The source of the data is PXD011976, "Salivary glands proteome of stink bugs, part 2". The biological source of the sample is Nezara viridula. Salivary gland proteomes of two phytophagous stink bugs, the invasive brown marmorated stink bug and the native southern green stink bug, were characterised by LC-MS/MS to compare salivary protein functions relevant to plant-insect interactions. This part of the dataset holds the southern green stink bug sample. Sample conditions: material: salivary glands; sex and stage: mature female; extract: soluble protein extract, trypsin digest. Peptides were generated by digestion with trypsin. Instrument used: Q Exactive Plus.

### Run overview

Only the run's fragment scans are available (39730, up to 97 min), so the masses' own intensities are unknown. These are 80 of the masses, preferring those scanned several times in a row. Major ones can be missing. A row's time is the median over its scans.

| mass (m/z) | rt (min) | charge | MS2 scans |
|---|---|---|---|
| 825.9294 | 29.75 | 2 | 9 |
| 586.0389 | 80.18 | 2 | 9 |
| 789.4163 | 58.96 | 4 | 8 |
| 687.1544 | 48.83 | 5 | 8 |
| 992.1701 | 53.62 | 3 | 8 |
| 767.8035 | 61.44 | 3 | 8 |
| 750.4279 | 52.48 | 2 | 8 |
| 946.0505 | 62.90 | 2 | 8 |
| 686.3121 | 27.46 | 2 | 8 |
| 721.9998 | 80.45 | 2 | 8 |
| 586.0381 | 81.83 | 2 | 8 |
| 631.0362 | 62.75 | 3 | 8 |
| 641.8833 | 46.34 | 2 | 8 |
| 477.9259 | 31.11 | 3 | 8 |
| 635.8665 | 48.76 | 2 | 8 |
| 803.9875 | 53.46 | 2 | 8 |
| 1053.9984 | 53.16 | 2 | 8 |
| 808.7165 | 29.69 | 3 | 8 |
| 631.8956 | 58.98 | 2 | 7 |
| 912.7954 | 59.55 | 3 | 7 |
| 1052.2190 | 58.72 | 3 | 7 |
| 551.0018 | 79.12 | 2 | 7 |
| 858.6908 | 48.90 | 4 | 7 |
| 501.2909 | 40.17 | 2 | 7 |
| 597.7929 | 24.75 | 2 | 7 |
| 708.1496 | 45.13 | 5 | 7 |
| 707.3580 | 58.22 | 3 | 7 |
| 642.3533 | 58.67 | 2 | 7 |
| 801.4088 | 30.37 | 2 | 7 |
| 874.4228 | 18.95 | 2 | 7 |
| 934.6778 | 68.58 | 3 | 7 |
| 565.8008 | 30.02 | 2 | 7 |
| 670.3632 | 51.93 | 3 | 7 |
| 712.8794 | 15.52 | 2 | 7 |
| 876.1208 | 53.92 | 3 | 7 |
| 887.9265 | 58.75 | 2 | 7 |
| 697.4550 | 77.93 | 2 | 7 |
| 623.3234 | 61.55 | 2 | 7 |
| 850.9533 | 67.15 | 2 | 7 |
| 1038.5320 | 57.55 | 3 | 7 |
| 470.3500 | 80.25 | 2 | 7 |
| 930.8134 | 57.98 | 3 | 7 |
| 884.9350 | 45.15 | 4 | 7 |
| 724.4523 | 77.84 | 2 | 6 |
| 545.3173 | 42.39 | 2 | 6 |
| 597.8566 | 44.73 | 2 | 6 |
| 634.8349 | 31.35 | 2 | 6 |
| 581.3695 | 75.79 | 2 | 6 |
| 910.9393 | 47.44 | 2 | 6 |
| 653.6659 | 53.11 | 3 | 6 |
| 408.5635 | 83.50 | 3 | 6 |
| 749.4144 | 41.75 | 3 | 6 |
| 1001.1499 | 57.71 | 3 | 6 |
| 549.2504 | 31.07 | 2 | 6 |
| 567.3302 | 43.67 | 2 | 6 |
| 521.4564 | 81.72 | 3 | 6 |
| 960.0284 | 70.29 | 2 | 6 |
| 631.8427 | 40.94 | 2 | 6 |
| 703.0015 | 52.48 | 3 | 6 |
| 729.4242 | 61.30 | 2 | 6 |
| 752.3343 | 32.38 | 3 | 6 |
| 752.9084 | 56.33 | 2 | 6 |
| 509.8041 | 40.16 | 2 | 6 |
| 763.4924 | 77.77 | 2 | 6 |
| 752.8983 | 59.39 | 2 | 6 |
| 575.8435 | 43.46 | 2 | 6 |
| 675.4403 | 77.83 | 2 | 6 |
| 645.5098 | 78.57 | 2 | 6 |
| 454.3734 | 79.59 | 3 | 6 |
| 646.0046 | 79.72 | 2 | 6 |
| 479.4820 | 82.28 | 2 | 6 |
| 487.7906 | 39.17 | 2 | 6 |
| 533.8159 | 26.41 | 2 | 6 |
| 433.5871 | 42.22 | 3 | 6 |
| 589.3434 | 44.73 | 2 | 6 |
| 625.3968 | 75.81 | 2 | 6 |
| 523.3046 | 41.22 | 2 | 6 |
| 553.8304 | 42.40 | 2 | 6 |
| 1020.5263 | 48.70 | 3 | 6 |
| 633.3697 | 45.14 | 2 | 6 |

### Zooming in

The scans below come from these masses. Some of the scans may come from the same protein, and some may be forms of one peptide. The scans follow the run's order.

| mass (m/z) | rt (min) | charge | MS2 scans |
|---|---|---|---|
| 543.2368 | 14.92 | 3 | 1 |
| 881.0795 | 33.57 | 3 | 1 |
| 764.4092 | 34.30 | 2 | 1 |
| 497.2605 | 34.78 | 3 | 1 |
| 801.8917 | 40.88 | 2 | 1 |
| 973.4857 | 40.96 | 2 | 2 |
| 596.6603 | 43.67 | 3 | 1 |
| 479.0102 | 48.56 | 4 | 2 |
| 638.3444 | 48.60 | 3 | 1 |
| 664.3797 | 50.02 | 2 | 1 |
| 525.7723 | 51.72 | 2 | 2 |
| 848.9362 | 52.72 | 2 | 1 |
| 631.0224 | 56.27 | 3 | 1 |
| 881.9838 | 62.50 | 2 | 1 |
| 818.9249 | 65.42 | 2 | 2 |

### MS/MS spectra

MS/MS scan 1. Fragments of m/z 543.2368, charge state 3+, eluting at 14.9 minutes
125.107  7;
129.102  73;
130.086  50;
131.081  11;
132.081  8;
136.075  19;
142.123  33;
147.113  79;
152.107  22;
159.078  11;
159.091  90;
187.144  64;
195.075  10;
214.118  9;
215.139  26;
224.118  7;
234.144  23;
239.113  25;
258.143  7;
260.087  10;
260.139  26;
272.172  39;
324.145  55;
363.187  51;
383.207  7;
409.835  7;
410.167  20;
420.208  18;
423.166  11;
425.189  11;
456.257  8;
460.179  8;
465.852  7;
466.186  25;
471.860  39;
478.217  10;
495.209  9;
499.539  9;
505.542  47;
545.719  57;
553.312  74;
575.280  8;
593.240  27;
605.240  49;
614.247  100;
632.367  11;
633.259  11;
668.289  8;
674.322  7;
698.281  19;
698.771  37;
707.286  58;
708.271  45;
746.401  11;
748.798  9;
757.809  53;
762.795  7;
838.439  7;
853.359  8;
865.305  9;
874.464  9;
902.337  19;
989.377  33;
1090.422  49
What it could be:
#1 LTWHTSGHDDDSEK	99%
Protein: Heterochromatin protein 1 (NEZAVI_LOCUS10595, A0A9P0MQV3)
Peak assignments:
125.107  7 none;
129.102  73 y1-H2O+;
130.086  50 y1-NH3+;
131.081  11 none;
132.081  8 none;
136.075  19 none;
142.123  33 none;
147.113  79 y1+;
152.107  22 none;
159.078  11 none;
159.091  90 imm. W;
187.144  64 a2+;
195.075  10 none;
214.118  9 none;
215.139  26 b2+;
224.118  7 none;
234.144  23 none;
239.113  25 internal HT;
258.143  7 y2-H2O+;
260.087  10 none;
260.139  26 none;
272.172  39 none;
324.145  55 internal WH;
363.187  51 y3+;
383.207  7 b3-H2O+;
409.835  7 y11+++;
410.167  20 none;
420.208  18 none;
423.166  11 y7++;
425.189  11 internal TWH;
456.257  8 none;
460.179  8 none;
465.852  7 none;
466.186  25 none;
471.860  39 y12+++;
478.217  10 y4+;
495.209  9 none;
499.539  9 none;
505.542  47 y13+++;
545.719  57 y10++;
553.312  74 none;
575.280  8 none;
593.240  27 y5+;
605.240  49 y11-H2O++;
614.247  100 y11++;
632.367  11 none;
633.259  11 b11++;
668.289  8 none;
674.322  7 none;
698.281  19 y12-H2O++;
698.771  37 y12-NH3++;
707.286  58 y12++;
708.271  45 y6+;
746.401  11 none;
748.798  9 y13-H2O++;
757.809  53 y13++;
762.795  7 none;
838.439  7 none;
853.359  8 none;
865.305  9 none;
874.464  9 none;
902.337  19 none;
989.377  33 y9+;
1090.422  49 y10+

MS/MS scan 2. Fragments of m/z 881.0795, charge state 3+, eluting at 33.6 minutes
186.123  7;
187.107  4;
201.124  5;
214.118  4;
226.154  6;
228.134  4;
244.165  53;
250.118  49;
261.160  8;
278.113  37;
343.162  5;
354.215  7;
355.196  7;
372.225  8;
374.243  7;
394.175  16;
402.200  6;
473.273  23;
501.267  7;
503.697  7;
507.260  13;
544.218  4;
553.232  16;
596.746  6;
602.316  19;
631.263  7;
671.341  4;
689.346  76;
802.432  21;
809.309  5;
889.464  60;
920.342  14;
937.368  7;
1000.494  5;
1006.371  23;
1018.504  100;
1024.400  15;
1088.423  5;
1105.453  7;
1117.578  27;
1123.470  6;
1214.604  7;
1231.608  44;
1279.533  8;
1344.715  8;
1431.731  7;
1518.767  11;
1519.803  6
What it could be:
#1 NYSQDNSGASVSSLNVESLSETQPK	99%
Protein: Pyridoxal-dependent decarboxylase domain-containing protein 1 (NEZAVI_LOCUS2225, A0A9P0E3Q7)
Peak assignments:
186.123  7 internal NV-CO;
187.107  4 internal SV;
201.124  5 internal SL;
214.118  4 internal NV;
226.154  6 y2-H2O+;
228.134  4 y4-H2O++;
244.165  53 y2+;
250.118  49 a2+;
261.160  8 none;
278.113  37 b2+;
343.162  5 internal NVE;
354.215  7 y3-H2O+;
355.196  7 y3-NH3+;
372.225  8 y3+;
374.243  7 none;
394.175  16 none;
402.200  6 internal SSLN;
473.273  23 y4+;
501.267  7 none;
503.697  7 none;
507.260  13 none;
544.218  4 none;
553.232  16 none;
596.746  6 none;
602.316  19 y5+;
631.263  7 none;
671.341  4 y6-H2O+;
689.346  76 y6+;
802.432  21 y7+;
809.309  5 b7+;
889.464  60 y8+;
920.342  14 b9-NH3+;
937.368  7 b9+;
1000.494  5 y9-H2O+;
1006.371  23 none;
1018.504  100 y9+;
1024.400  15 b10+;
1088.423  5 none;
1105.453  7 b11-H2O+;
1117.578  27 y10+;
1123.470  6 b11+;
1214.604  7 y11-NH3+;
1231.608  44 y11+;
1279.533  8 b13-H2O+;
1344.715  8 y12+;
1431.731  7 y13+;
1518.767  11 y14+;
1519.803  6 none

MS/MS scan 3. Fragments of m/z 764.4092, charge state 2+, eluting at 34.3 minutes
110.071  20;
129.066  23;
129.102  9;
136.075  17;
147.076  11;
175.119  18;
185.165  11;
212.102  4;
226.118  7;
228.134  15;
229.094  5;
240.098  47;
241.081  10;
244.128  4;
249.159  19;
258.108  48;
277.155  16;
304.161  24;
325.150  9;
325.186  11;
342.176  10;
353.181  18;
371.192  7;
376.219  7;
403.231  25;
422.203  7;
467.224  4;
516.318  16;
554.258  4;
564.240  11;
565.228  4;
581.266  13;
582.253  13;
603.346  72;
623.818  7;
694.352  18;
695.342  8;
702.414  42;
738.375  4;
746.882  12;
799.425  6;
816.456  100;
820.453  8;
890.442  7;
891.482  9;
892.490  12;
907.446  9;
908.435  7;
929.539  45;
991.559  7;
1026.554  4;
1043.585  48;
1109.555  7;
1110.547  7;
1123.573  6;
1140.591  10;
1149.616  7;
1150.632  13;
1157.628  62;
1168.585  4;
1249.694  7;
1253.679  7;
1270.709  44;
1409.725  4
What it could be:
#1 EQLNNLNVSLVER	99%
Protein: Pyridoxal-dependent decarboxylase domain-containing protein 1 (NEZAVI_LOCUS2225, A0A9P0E3Q7)
Peak assignments:
110.071  20 none;
129.066  23 none;
129.102  9 none;
136.075  17 none;
147.076  11 none;
175.119  18 y1+;
185.165  11 none;
212.102  4 none;
226.118  7 none;
228.134  15 internal LN;
229.094  5 internal NN;
240.098  47 b2-H2O+;
241.081  10 b2-NH3+;
244.128  4 none;
249.159  19 none;
258.108  48 b2+;
277.155  16 none;
304.161  24 y2+;
325.150  9 none;
325.186  11 none;
342.176  10 internal LNN;
353.181  18 b3-H2O+;
371.192  7 b3+;
376.219  7 none;
403.231  25 y3+;
422.203  7 none;
467.224  4 b4-H2O+;
516.318  16 y4+;
554.258  4 none;
564.240  11 none;
565.228  4 none;
581.266  13 b5-H2O+;
582.253  13 b5-NH3+;
603.346  72 y5+;
623.818  7 none;
694.352  18 b6-H2O+;
695.342  8 none;
702.414  42 y6+;
738.375  4 none;
746.882  12 none;
799.425  6 y7-NH3+;
816.456  100 y7+;
820.453  8 none;
890.442  7 none;
891.482  9 none;
892.490  12 none;
907.446  9 none;
908.435  7 none;
929.539  45 y8+;
991.559  7 none;
1026.554  4 y9-NH3+;
1043.585  48 y9+;
1109.555  7 none;
1110.547  7 none;
1123.573  6 none;
1140.591  10 y10-NH3+;
1149.616  7 none;
1150.632  13 none;
1157.628  62 y10+;
1168.585  4 none;
1249.694  7 none;
1253.679  7 y11-NH3+;
1270.709  44 y11+;
1409.725  4 none

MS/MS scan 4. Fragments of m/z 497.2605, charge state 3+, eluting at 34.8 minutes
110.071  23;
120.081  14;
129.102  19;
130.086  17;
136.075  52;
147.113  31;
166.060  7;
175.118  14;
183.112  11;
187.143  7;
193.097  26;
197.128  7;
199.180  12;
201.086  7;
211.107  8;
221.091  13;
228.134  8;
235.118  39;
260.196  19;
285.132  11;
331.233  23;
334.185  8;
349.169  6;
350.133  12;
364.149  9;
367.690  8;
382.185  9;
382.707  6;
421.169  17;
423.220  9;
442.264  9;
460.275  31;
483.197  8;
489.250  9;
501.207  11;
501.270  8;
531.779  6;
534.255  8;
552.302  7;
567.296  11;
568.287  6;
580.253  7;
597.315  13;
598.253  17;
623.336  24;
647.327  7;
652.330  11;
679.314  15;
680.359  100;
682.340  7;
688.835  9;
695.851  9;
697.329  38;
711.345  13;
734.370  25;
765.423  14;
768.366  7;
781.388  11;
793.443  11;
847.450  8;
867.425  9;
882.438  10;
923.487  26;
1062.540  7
What it could be:
#1 VPHFSELGYEALK	99%
Protein: Pyridoxal-dependent decarboxylase domain-containing protein 1 (NEZAVI_LOCUS2225, A0A9P0E3Q7)
Peak assignments:
110.071  23 imm. H;
120.081  14 imm. F;
129.102  19 y1-H2O+;
130.086  17 y1-NH3+;
136.075  52 imm. Y;
147.113  31 y1+;
166.060  7 none;
175.118  14 none;
183.112  11 none;
187.143  7 none;
193.097  26 internal GY-CO;
197.128  7 b2+;
199.180  12 none;
201.086  7 internal EA;
211.107  8 none;
221.091  13 internal GY;
228.134  8 none;
235.118  39 internal PH;
260.196  19 y2+;
285.132  11 internal HF;
331.233  23 y3+;
334.185  8 b3+;
349.169  6 b6++;
350.133  12 internal GYE;
364.149  9 internal FSE;
367.690  8 none;
382.185  9 internal PHF;
382.707  6 none;
421.169  17 internal GYEA;
423.220  9 none;
442.264  9 y4-H2O+;
460.275  31 y4+;
483.197  8 none;
489.250  9 none;
501.207  11 internal HFSE;
501.270  8 none;
531.779  6 none;
534.255  8 none;
552.302  7 none;
567.296  11 none;
568.287  6 b5+;
580.253  7 none;
597.315  13 none;
598.253  17 none;
623.336  24 y5+;
647.327  7 y11++;
652.330  11 none;
679.314  15 b6-H2O+;
680.359  100 y6+;
682.340  7 none;
688.835  9 none;
695.851  9 y12++;
697.329  38 b6+;
711.345  13 internal PHFSEL;
734.370  25 none;
765.423  14 none;
768.366  7 none;
781.388  11 none;
793.443  11 y7+;
847.450  8 none;
867.425  9 b8+;
882.438  10 none;
923.487  26 none;
1062.540  7 none

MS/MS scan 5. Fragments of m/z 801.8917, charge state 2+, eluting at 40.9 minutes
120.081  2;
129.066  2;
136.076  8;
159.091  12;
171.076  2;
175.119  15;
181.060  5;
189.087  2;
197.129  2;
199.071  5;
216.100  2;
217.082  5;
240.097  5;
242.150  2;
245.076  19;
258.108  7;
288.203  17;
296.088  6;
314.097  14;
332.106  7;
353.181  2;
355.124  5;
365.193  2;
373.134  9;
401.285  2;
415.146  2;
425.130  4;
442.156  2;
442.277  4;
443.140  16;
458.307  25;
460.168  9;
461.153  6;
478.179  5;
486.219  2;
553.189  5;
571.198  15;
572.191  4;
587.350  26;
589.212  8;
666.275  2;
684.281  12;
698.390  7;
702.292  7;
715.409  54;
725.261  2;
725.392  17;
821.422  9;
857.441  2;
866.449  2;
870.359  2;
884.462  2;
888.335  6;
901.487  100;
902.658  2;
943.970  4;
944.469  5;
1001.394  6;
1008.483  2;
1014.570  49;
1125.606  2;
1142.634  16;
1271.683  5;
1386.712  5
What it could be:
#1 ESDEQLWQEGILR	99%
Protein: Pyridoxal-dependent decarboxylase domain-containing protein 1 (NEZAVI_LOCUS2225, A0A9P0E3Q7)
Peak assignments:
120.081  2 none;
129.066  2 none;
136.076  8 none;
159.091  12 imm. W;
171.076  2 none;
175.119  15 y1+;
181.060  5 none;
189.087  2 a2+;
197.129  2 none;
199.071  5 b2-H2O+;
216.100  2 none;
217.082  5 b2+;
240.097  5 internal EQ-H2O;
242.150  2 internal QL;
245.076  19 internal DE;
258.108  7 internal EQ;
288.203  17 y2+;
296.088  6 none;
314.097  14 b3-H2O+;
332.106  7 b3+;
353.181  2 none;
355.124  5 internal DEQ-H2O;
365.193  2 none;
373.134  9 internal DEQ;
401.285  2 y3+;
415.146  2 none;
425.130  4 none;
442.156  2 none;
442.277  4 none;
443.140  16 b4-H2O+;
458.307  25 y4+;
460.168  9 internal SDEQ;
461.153  6 b4+;
478.179  5 none;
486.219  2 internal DEQL;
553.189  5 none;
571.198  15 b5-H2O+;
572.191  4 b5-NH3+;
587.350  26 y5+;
589.212  8 b5+;
666.275  2 none;
684.281  12 b6-H2O+;
698.390  7 y6-NH3+;
702.292  7 b6+;
715.409  54 y6+;
725.261  2 none;
725.392  17 none;
821.422  9 none;
857.441  2 none;
866.449  2 none;
870.359  2 b7-H2O+;
884.462  2 y7-NH3+;
888.335  6 none;
901.487  100 y7+;
902.658  2 none;
943.970  4 none;
944.469  5 none;
1001.394  6 none;
1008.483  2 none;
1014.570  49 y8+;
1125.606  2 y9-NH3+;
1142.634  16 y9+;
1271.683  5 y10+;
1386.712  5 y11+

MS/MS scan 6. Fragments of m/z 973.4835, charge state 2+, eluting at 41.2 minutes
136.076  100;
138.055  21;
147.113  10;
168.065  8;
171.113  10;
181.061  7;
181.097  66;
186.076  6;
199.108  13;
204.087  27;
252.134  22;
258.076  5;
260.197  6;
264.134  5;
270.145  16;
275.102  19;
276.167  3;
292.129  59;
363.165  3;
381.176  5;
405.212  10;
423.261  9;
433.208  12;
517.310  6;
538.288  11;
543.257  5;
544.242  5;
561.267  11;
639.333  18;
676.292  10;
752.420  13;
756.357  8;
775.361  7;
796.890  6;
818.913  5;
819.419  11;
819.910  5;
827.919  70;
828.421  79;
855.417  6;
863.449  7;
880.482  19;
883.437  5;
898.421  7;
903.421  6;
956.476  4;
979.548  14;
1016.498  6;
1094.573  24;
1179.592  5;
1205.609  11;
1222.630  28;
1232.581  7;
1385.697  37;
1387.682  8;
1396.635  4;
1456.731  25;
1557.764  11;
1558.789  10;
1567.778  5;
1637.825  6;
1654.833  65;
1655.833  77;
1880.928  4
What it could be:
#1 YQPTAYQDVQLTDYIK	99%
Protein: Pyridoxal-dependent decarboxylase domain-containing protein 1 (NEZAVI_LOCUS2225, A0A9P0E3Q7)
Peak assignments:
136.076  100 imm. Y;
138.055  21 none;
147.113  10 y1+;
168.065  8 none;
171.113  10 internal PT-CO;
181.061  7 none;
181.097  66 internal PT-H2O;
186.076  6 none;
199.108  13 internal PT;
204.087  27 none;
252.134  22 internal PTA-H2O;
258.076  5 none;
260.197  6 y2+;
264.134  5 a2+;
270.145  16 internal PTA;
275.102  19 b2-NH3+;
276.167  3 none;
292.129  59 b2+;
363.165  3 internal AYQ;
381.176  5 none;
405.212  10 none;
423.261  9 y3+;
433.208  12 internal PTAY;
517.310  6 none;
538.288  11 y4+;
543.257  5 b5-H2O+;
544.242  5 b5-NH3+;
561.267  11 b5+;
639.333  18 y5+;
676.292  10 internal PTAYQD;
752.420  13 y6+;
756.357  8 none;
775.361  7 none;
796.890  6 none;
818.913  5 y14-H2O++;
819.419  11 none;
819.910  5 none;
827.919  70 y14++;
828.421  79 y14++ M+1;
855.417  6 none;
863.449  7 y7-NH3+;
880.482  19 y7+;
883.437  5 y15-NH3++;
898.421  7 none;
903.421  6 none;
956.476  4 none;
979.548  14 y8+;
1016.498  6 none;
1094.573  24 y9+;
1179.592  5 none;
1205.609  11 y10-NH3+;
1222.630  28 y10+;
1232.581  7 none;
1385.697  37 y11+;
1387.682  8 none;
1396.635  4 none;
1456.731  25 y12+;
1557.764  11 none;
1558.789  10 none;
1567.778  5 none;
1637.825  6 none;
1654.833  65 y14+;
1655.833  77 y14+ M+1;
1880.928  4 none

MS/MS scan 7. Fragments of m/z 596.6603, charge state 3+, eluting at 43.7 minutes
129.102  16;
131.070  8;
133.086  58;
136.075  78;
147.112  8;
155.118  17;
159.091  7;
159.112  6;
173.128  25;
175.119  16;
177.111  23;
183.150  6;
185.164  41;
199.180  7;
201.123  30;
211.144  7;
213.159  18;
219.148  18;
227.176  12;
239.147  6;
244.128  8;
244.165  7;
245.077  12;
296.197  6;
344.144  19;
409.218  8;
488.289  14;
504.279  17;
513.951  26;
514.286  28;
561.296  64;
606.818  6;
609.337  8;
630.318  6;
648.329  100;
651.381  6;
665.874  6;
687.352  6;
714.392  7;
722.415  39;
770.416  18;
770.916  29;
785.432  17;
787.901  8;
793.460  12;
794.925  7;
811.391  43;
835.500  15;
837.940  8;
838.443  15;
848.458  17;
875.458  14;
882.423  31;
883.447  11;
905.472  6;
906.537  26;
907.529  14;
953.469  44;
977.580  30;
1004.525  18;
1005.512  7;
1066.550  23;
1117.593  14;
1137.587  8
What it could be:
#1 LSIISHAIAAYSGSLER	99%
Protein: Pyridoxal-dependent decarboxylase domain-containing protein 1 (NEZAVI_LOCUS2225, A0A9P0E3Q7)
Peak assignments:
129.102  16 none;
131.070  8 none;
133.086  58 none;
136.075  78 imm. Y;
147.112  8 none;
155.118  17 none;
159.091  7 none;
159.112  6 none;
173.128  25 a2+;
175.119  16 y1+;
177.111  23 none;
183.150  6 none;
185.164  41 none;
199.180  7 internal II-CO;
201.123  30 b2+;
211.144  7 none;
213.159  18 none;
219.148  18 none;
227.176  12 internal II;
239.147  6 none;
244.128  8 y4-NH3++;
244.165  7 none;
245.077  12 none;
296.197  6 b3-H2O+;
344.144  19 none;
409.218  8 internal ISHA;
488.289  14 none;
504.279  17 y4+;
513.951  26 none;
514.286  28 none;
561.296  64 y5+;
606.818  6 none;
609.337  8 none;
630.318  6 y6-H2O+;
648.329  100 y6+;
651.381  6 b6+;
665.874  6 none;
687.352  6 none;
714.392  7 none;
722.415  39 b7+;
770.416  18 none;
770.916  29 none;
785.432  17 none;
787.901  8 none;
793.460  12 none;
794.925  7 none;
811.391  43 y7+;
835.500  15 b8+;
837.940  8 y16++;
838.443  15 y16++ M+1;
848.458  17 none;
875.458  14 none;
882.423  31 y8+;
883.447  11 none;
905.472  6 none;
906.537  26 b9+;
907.529  14 none;
953.469  44 y9+;
977.580  30 b10+;
1004.525  18 none;
1005.512  7 none;
1066.550  23 y10+;
1117.593  14 none;
1137.587  8 y11+

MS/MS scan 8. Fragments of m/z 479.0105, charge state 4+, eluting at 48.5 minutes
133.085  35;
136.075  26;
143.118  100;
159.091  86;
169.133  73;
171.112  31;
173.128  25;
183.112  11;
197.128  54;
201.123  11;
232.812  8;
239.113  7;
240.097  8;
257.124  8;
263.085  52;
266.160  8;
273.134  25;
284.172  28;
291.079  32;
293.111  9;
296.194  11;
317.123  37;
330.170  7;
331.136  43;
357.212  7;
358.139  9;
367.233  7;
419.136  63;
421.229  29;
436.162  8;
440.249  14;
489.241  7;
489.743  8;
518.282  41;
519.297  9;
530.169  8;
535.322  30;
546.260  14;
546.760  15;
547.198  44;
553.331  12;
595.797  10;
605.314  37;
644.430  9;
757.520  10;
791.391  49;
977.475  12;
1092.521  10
What it could be:
#1 AVPVVGSIVNWWSPHHK	99%
Protein: Pyridoxal-dependent decarboxylase domain-containing protein 1 (NEZAVI_LOCUS2225, A0A9P0E3Q7)
Peak assignments:
133.085  35 none;
136.075  26 none;
143.118  100 a2+;
159.091  86 imm. W;
169.133  73 none;
171.112  31 b2+;
173.128  25 none;
183.112  11 none;
197.128  54 none;
201.123  11 none;
232.812  8 none;
239.113  7 none;
240.097  8 none;
257.124  8 none;
263.085  52 none;
266.160  8 y2-H2O+;
273.134  25 none;
284.172  28 y2+;
291.079  32 none;
293.111  9 none;
296.194  11 internal VPV;
317.123  37 none;
330.170  7 none;
331.136  43 none;
357.212  7 internal VGSI;
358.139  9 none;
367.233  7 b4+;
419.136  63 none;
421.229  29 y3+;
436.162  8 none;
440.249  14 internal PVVGS;
489.241  7 y7++;
489.743  8 y7++ M+1;
518.282  41 y4+;
519.297  9 none;
530.169  8 none;
535.322  30 none;
546.260  14 y8++;
546.760  15 y8++ M+1;
547.198  44 none;
553.331  12 internal PVVGSI;
595.797  10 y9++;
605.314  37 y5+;
644.430  9 none;
757.520  10 none;
791.391  49 y6+;
977.475  12 y7+;
1092.521  10 none

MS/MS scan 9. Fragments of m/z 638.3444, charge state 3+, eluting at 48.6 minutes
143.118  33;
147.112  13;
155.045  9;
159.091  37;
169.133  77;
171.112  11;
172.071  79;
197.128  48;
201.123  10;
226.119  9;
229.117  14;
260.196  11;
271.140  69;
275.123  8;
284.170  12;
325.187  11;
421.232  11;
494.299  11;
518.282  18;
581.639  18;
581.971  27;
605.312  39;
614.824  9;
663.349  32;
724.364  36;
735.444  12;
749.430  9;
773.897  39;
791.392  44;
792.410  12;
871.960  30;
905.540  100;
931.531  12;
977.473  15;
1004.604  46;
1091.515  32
Same neutral mass as scan 8, in a different charge state and at about the same time. Shared peaks include scan 8's b2+, y2+, y3+, y4+, y5+, y6+ and y7+.
What it could be:
#1 AVPVVGSIVNWWSPHHK	99%
Protein: Pyridoxal-dependent decarboxylase domain-containing protein 1 (NEZAVI_LOCUS2225, A0A9P0E3Q7)
Peak assignments:
143.118  33 a2+;
147.112  13 y1+;
155.045  9 none;
159.091  37 imm. W;
169.133  77 none;
171.112  11 b2+;
172.071  79 none;
197.128  48 none;
201.123  10 none;
226.119  9 none;
229.117  14 none;
260.196  11 none;
271.140  69 none;
275.123  8 none;
284.170  12 y2+;
325.187  11 none;
421.232  11 y3+;
494.299  11 none;
518.282  18 y4+;
581.639  18 y15+++;
581.971  27 y15+++ M+1;
605.312  39 y5+;
614.824  9 none;
663.349  32 none;
724.364  36 y12++;
735.444  12 none;
749.430  9 none;
773.897  39 y13++;
791.392  44 y6+;
792.410  12 none;
871.960  30 y15++;
905.540  100 none;
931.531  12 none;
977.473  15 y7+;
1004.604  46 none;
1091.515  32 y8+

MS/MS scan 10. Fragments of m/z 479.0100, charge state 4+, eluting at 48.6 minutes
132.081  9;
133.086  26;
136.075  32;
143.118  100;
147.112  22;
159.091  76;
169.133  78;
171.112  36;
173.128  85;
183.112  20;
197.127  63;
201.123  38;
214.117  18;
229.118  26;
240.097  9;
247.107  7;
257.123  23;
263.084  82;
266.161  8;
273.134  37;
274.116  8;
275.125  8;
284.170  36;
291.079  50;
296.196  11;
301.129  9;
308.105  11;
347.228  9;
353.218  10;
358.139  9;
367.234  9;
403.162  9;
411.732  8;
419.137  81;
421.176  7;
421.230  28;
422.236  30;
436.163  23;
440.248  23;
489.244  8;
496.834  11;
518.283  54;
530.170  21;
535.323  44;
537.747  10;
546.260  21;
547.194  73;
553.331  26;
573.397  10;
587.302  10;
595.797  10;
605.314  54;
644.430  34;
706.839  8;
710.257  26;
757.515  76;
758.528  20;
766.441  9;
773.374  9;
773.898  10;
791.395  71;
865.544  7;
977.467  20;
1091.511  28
The same neutral mass as scan 9, at another charge and at about the same time. Shared peaks include scan 9's y2+, y3+, y4+, y5+, y6+, y7+, y8+ and y13++.
What it could be:
#1 AVPVVGSIVNWWSPHHK	99%
Protein: Pyridoxal-dependent decarboxylase domain-containing protein 1 (NEZAVI_LOCUS2225, A0A9P0E3Q7)
Peak assignments:
132.081  9 none;
133.086  26 none;
136.075  32 none;
143.118  100 a2+;
147.112  22 y1+;
159.091  76 imm. W;
169.133  78 none;
171.112  36 b2+;
173.128  85 none;
183.112  20 none;
197.127  63 none;
201.123  38 none;
214.117  18 none;
229.118  26 none;
240.097  9 none;
247.107  7 none;
257.123  23 none;
263.084  82 none;
266.161  8 y2-H2O+;
273.134  37 none;
274.116  8 none;
275.125  8 none;
284.170  36 y2+;
291.079  50 none;
296.196  11 internal VPV;
301.129  9 none;
308.105  11 none;
347.228  9 none;
353.218  10 internal PVVG;
358.139  9 none;
367.234  9 b4+;
403.162  9 none;
411.732  8 none;
419.137  81 none;
421.176  7 none;
421.230  28 y3+;
422.236  30 none;
436.163  23 none;
440.248  23 internal PVVGS;
489.244  8 y7++;
496.834  11 none;
518.283  54 y4+;
530.170  21 none;
535.323  44 none;
537.747  10 y8-NH3++;
546.260  21 y8++;
547.194  73 none;
553.331  26 internal PVVGSI;
573.397  10 none;
587.302  10 y5-H2O+;
595.797  10 y9++;
605.314  54 y5+;
644.430  34 none;
706.839  8 none;
710.257  26 none;
757.515  76 none;
758.528  20 none;
766.441  9 none;
773.374  9 y6-H2O+;
773.898  10 y13++;
791.395  71 y6+;
865.544  7 none;
977.467  20 y7+;
1091.511  28 y8+

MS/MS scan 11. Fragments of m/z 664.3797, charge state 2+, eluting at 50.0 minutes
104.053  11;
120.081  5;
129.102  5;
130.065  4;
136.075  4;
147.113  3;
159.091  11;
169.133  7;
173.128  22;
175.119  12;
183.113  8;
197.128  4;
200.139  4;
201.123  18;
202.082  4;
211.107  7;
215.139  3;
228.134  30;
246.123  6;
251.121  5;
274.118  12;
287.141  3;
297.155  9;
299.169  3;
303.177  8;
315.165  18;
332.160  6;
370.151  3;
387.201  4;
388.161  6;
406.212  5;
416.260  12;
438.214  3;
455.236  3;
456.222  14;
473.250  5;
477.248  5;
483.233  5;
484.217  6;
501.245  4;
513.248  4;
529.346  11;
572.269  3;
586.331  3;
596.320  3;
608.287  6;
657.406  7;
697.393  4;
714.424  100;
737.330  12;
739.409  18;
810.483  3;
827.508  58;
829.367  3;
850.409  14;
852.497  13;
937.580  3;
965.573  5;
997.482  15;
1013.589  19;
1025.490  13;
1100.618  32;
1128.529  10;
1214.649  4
What it could be:
#1 LNSWLGQILQR	99%
Protein: Pyridoxal-dependent decarboxylase domain-containing protein 1 (NEZAVI_LOCUS2225, A0A9P0E3Q7)
Peak assignments:
104.053  11 none;
120.081  5 none;
129.102  5 none;
130.065  4 none;
136.075  4 none;
147.113  3 none;
159.091  11 imm. W;
169.133  7 none;
173.128  22 none;
175.119  12 y1+;
183.113  8 none;
197.128  4 none;
200.139  4 a2+;
201.123  18 none;
202.082  4 internal NS;
211.107  7 b2-NH3+;
215.139  3 none;
228.134  30 b2+;
246.123  6 internal SW-CO;
251.121  5 none;
274.118  12 internal SW;
287.141  3 none;
297.155  9 b3-H2O+;
299.169  3 internal LGQ;
303.177  8 y2+;
315.165  18 b3+;
332.160  6 none;
370.151  3 internal NSW-H2O;
387.201  4 internal SWL;
388.161  6 internal NSW;
406.212  5 none;
416.260  12 y3+;
438.214  3 none;
455.236  3 none;
456.222  14 none;
473.250  5 a4+;
477.248  5 none;
483.233  5 b4-H2O+;
484.217  6 b4-NH3+;
501.245  4 b4+;
513.248  4 none;
529.346  11 y4+;
572.269  3 none;
586.331  3 none;
596.320  3 b5-H2O+;
608.287  6 none;
657.406  7 y5+;
697.393  4 y6-NH3+;
714.424  100 y6+;
737.330  12 none;
739.409  18 none;
810.483  3 y7-NH3+;
827.508  58 y7+;
829.367  3 none;
850.409  14 none;
852.497  13 none;
937.580  3 none;
965.573  5 none;
997.482  15 none;
1013.589  19 y8+;
1025.490  13 none;
1100.618  32 y9+;
1128.529  10 none;
1214.649  4 none

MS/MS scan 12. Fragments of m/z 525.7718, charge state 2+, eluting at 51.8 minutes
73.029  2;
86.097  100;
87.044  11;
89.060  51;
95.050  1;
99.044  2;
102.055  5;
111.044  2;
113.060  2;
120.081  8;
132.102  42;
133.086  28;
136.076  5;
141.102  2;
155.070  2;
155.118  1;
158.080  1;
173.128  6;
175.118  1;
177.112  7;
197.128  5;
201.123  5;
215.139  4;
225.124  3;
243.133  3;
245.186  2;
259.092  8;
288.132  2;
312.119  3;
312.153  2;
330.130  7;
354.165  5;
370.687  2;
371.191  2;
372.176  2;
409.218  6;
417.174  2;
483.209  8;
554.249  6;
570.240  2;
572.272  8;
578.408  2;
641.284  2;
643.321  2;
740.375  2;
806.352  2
What it could be: unknown

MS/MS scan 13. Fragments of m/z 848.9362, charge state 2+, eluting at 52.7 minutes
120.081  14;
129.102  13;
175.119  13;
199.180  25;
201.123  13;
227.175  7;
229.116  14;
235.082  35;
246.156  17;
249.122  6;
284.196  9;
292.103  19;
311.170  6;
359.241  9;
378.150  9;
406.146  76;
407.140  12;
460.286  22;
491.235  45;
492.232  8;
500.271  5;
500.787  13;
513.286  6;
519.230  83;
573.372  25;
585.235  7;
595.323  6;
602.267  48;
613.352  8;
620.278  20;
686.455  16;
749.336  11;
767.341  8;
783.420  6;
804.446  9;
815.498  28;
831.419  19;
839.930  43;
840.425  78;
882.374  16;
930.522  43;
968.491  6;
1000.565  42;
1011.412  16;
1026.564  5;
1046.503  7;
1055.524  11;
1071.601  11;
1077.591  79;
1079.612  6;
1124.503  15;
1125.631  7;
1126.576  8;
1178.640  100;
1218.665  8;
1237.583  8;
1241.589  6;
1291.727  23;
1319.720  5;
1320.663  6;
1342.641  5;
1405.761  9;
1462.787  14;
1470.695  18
What it could be:
#1 IIGATDASGELMFLMK	90%
Protein: Heterochromatin protein 1 (NEZAVI_LOCUS10595, A0A9P0MQV3)
Peak assignments:
120.081  14 imm. F;
129.102  13 y1-H2O+;
175.119  13 none;
199.180  25 a2+;
201.123  13 none;
227.175  7 b2+;
229.116  14 none;
235.082  35 none;
246.156  17 none;
249.122  6 none;
284.196  9 b3+;
292.103  19 none;
311.170  6 none;
359.241  9 none;
378.150  9 none;
406.146  76 none;
407.140  12 none;
460.286  22 none;
491.235  45 none;
492.232  8 none;
500.271  5 none;
500.787  13 none;
513.286  6 none;
519.230  83 none;
573.372  25 none;
585.235  7 none;
595.323  6 none;
602.267  48 none;
613.352  8 none;
620.278  20 none;
686.455  16 none;
749.336  11 none;
767.341  8 none;
783.420  6 none;
804.446  9 none;
815.498  28 none;
831.419  19 none;
839.930  43 p-H2O++;
840.425  78 p-NH3++;
882.374  16 none;
930.522  43 none;
968.491  6 y8+;
1000.565  42 none;
1011.412  16 none;
1026.564  5 none;
1046.503  7 none;
1055.524  11 y9+;
1071.601  11 none;
1077.591  79 none;
1079.612  6 none;
1124.503  15 none;
1125.631  7 none;
1126.576  8 none;
1178.640  100 none;
1218.665  8 none;
1237.583  8 none;
1241.589  6 y11+;
1291.727  23 none;
1319.720  5 none;
1320.663  6 none;
1342.641  5 y12+;
1405.761  9 none;
1462.787  14 none;
1470.695  18 y14+
Probable second peptide in the scan: VETGLLKPGMVVTFAPVNLTTEVK, 3+, precursor 848.48. Ions: b2+ 229.116, b5+ 500.271, b6+ 613.352, y7+ 804.446, y9+ 1000.565, b10+ 1026.564, y10+ 1071.601, b11+ 1125.631, y11+ 1218.665, y12+ 1319.720

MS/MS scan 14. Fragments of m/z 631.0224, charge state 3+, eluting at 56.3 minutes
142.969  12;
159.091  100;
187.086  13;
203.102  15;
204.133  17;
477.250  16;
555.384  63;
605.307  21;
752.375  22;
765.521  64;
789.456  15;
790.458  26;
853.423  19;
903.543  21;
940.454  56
What it could be:
#1 KLISLPLWSTFQC(+57.02)LGK	99%
Protein: Pyridoxal-dependent decarboxylase domain-containing protein 1 (NEZAVI_LOCUS2225, A0A9P0E3Q7)
Peak assignments:
142.969  12 none;
159.091  100 imm. W;
187.086  13 none;
203.102  15 none;
204.133  17 y2+;
477.250  16 y4+;
555.384  63 b5+;
605.307  21 y5+;
752.375  22 y6+;
765.521  64 b7+;
789.456  15 none;
790.458  26 none;
853.423  19 y7+;
903.543  21 none;
940.454  56 y8+

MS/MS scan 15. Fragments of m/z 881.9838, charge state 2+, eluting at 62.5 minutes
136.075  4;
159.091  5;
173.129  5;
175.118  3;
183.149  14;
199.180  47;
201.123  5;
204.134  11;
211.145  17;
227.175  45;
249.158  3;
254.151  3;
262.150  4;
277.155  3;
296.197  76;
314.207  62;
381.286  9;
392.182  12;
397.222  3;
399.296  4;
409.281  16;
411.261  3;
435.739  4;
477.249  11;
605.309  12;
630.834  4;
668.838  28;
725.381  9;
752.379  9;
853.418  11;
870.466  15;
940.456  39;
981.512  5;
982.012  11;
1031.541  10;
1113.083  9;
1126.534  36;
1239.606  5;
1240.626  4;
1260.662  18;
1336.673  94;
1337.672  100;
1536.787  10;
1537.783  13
Against scan 14, the neutral mass is about 128.09 Da lighter. Recurring here: that scan's y2+, y4+, y5+, y6+, y7+ and y8+.
What it could be:
#1 LISLPLWSTFQC(+57.02)LGK	99%
Protein: Pyridoxal-dependent decarboxylase domain-containing protein 1 (NEZAVI_LOCUS2225, A0A9P0E3Q7)
Peak assignments:
136.075  4 none;
159.091  5 imm. W;
173.129  5 internal IS-CO;
175.118  3 none;
183.149  14 internal LP-CO;
199.180  47 a2+;
201.123  5 internal IS;
204.134  11 y2+;
211.145  17 internal LP;
227.175  45 b2+;
249.158  3 none;
254.151  3 none;
262.150  4 none;
277.155  3 none;
296.197  76 b3-H2O+;
314.207  62 b3+;
381.286  9 none;
392.182  12 none;
397.222  3 internal PLW;
399.296  4 none;
409.281  16 b4-H2O+;
411.261  3 internal ISLP;
435.739  4 none;
477.249  11 y4+;
605.309  12 y5+;
630.834  4 none;
668.838  28 y11++;
725.381  9 y12++;
752.379  9 y6+;
853.418  11 y7+;
870.466  15 none;
940.456  39 y8+;
981.512  5 none;
982.012  11 none;
1031.541  10 none;
1113.083  9 none;
1126.534  36 y9+;
1239.606  5 none;
1240.626  4 none;
1260.662  18 none;
1336.673  94 y11+;
1337.672  100 y11+ M+1;
1536.787  10 y13+;
1537.783  13 y13+ M+1

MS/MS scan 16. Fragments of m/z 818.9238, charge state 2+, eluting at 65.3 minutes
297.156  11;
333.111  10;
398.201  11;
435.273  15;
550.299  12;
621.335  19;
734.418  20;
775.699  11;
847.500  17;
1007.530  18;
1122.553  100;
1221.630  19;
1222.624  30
What it could be:
#1 ISNTVDC(+57.02)LIADLFR	99%
Protein: Pyridoxal-dependent decarboxylase domain-containing protein 1 (NEZAVI_LOCUS2225, A0A9P0E3Q7)
Peak assignments:
297.156  11 b3-H2O+;
333.111  10 none;
398.201  11 b4-H2O+;
435.273  15 y3+;
550.299  12 y4+;
621.335  19 y5+;
734.418  20 y6+;
775.699  11 none;
847.500  17 y7+;
1007.530  18 y8+;
1122.553  100 y9+;
1221.630  19 y10+;
1222.624  30 none

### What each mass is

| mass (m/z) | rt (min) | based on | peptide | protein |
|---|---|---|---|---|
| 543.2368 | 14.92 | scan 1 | LTWHTSGHDDDSEK | Heterochromatin protein 1 (A0A9P0MQV3) |
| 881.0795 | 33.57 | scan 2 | NYSQDNSGASVSSLNVESLSETQPK | Pyridoxal-dependent decarboxylase domain-containing protein 1 (A0A9P0E3Q7) |
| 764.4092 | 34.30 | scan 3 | EQLNNLNVSLVER | Pyridoxal-dependent decarboxylase domain-containing protein 1 (A0A9P0E3Q7) |
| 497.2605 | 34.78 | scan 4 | VPHFSELGYEALK | Pyridoxal-dependent decarboxylase domain-containing protein 1 (A0A9P0E3Q7) |
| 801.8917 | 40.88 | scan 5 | ESDEQLWQEGILR | Pyridoxal-dependent decarboxylase domain-containing protein 1 (A0A9P0E3Q7) |
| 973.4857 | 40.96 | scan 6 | YQPTAYQDVQLTDYIK | Pyridoxal-dependent decarboxylase domain-containing protein 1 (A0A9P0E3Q7) |
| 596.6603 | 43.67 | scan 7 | LSIISHAIAAYSGSLER | Pyridoxal-dependent decarboxylase domain-containing protein 1 (A0A9P0E3Q7) |
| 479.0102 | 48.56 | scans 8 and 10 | AVPVVGSIVNWWSPHHK | Pyridoxal-dependent decarboxylase domain-containing protein 1 (A0A9P0E3Q7) |
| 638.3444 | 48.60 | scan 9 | AVPVVGSIVNWWSPHHK | Pyridoxal-dependent decarboxylase domain-containing protein 1 (A0A9P0E3Q7) |
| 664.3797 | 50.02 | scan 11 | LNSWLGQILQR | Pyridoxal-dependent decarboxylase domain-containing protein 1 (A0A9P0E3Q7) |
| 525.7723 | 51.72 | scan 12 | unknown | - |
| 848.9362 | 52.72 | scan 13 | IIGATDASGELMFLMK | Heterochromatin protein 1 (A0A9P0MQV3) |
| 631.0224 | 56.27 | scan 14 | KLISLPLWSTFQC(+57.02)LGK | Pyridoxal-dependent decarboxylase domain-containing protein 1 (A0A9P0E3Q7) |
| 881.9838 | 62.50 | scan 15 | LISLPLWSTFQC(+57.02)LGK | Pyridoxal-dependent decarboxylase domain-containing protein 1 (A0A9P0E3Q7) |
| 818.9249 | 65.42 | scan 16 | ISNTVDC(+57.02)LIADLFR | Pyridoxal-dependent decarboxylase domain-containing protein 1 (A0A9P0E3Q7) |

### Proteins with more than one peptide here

- Scans 1 and 13: 2 peptides of Heterochromatin protein 1 (NEZAVI_LOCUS10595, A0A9P0MQV3). These scans cover residues 173-188 and 219-232 of its 232 residues.
- Scans 2, 3, 4, 5, 6, 7, 8, 9, 10, 11, 14, 15 and 16: 11 peptides of Pyridoxal-dependent decarboxylase domain-containing protein 1 (NEZAVI_LOCUS2225, A0A9P0E3Q7). These scans cover residues 47-71, 103-119, 129-142, 170-182, 341-356, 440-450, 536-564 and 637-666 of its 723 residues.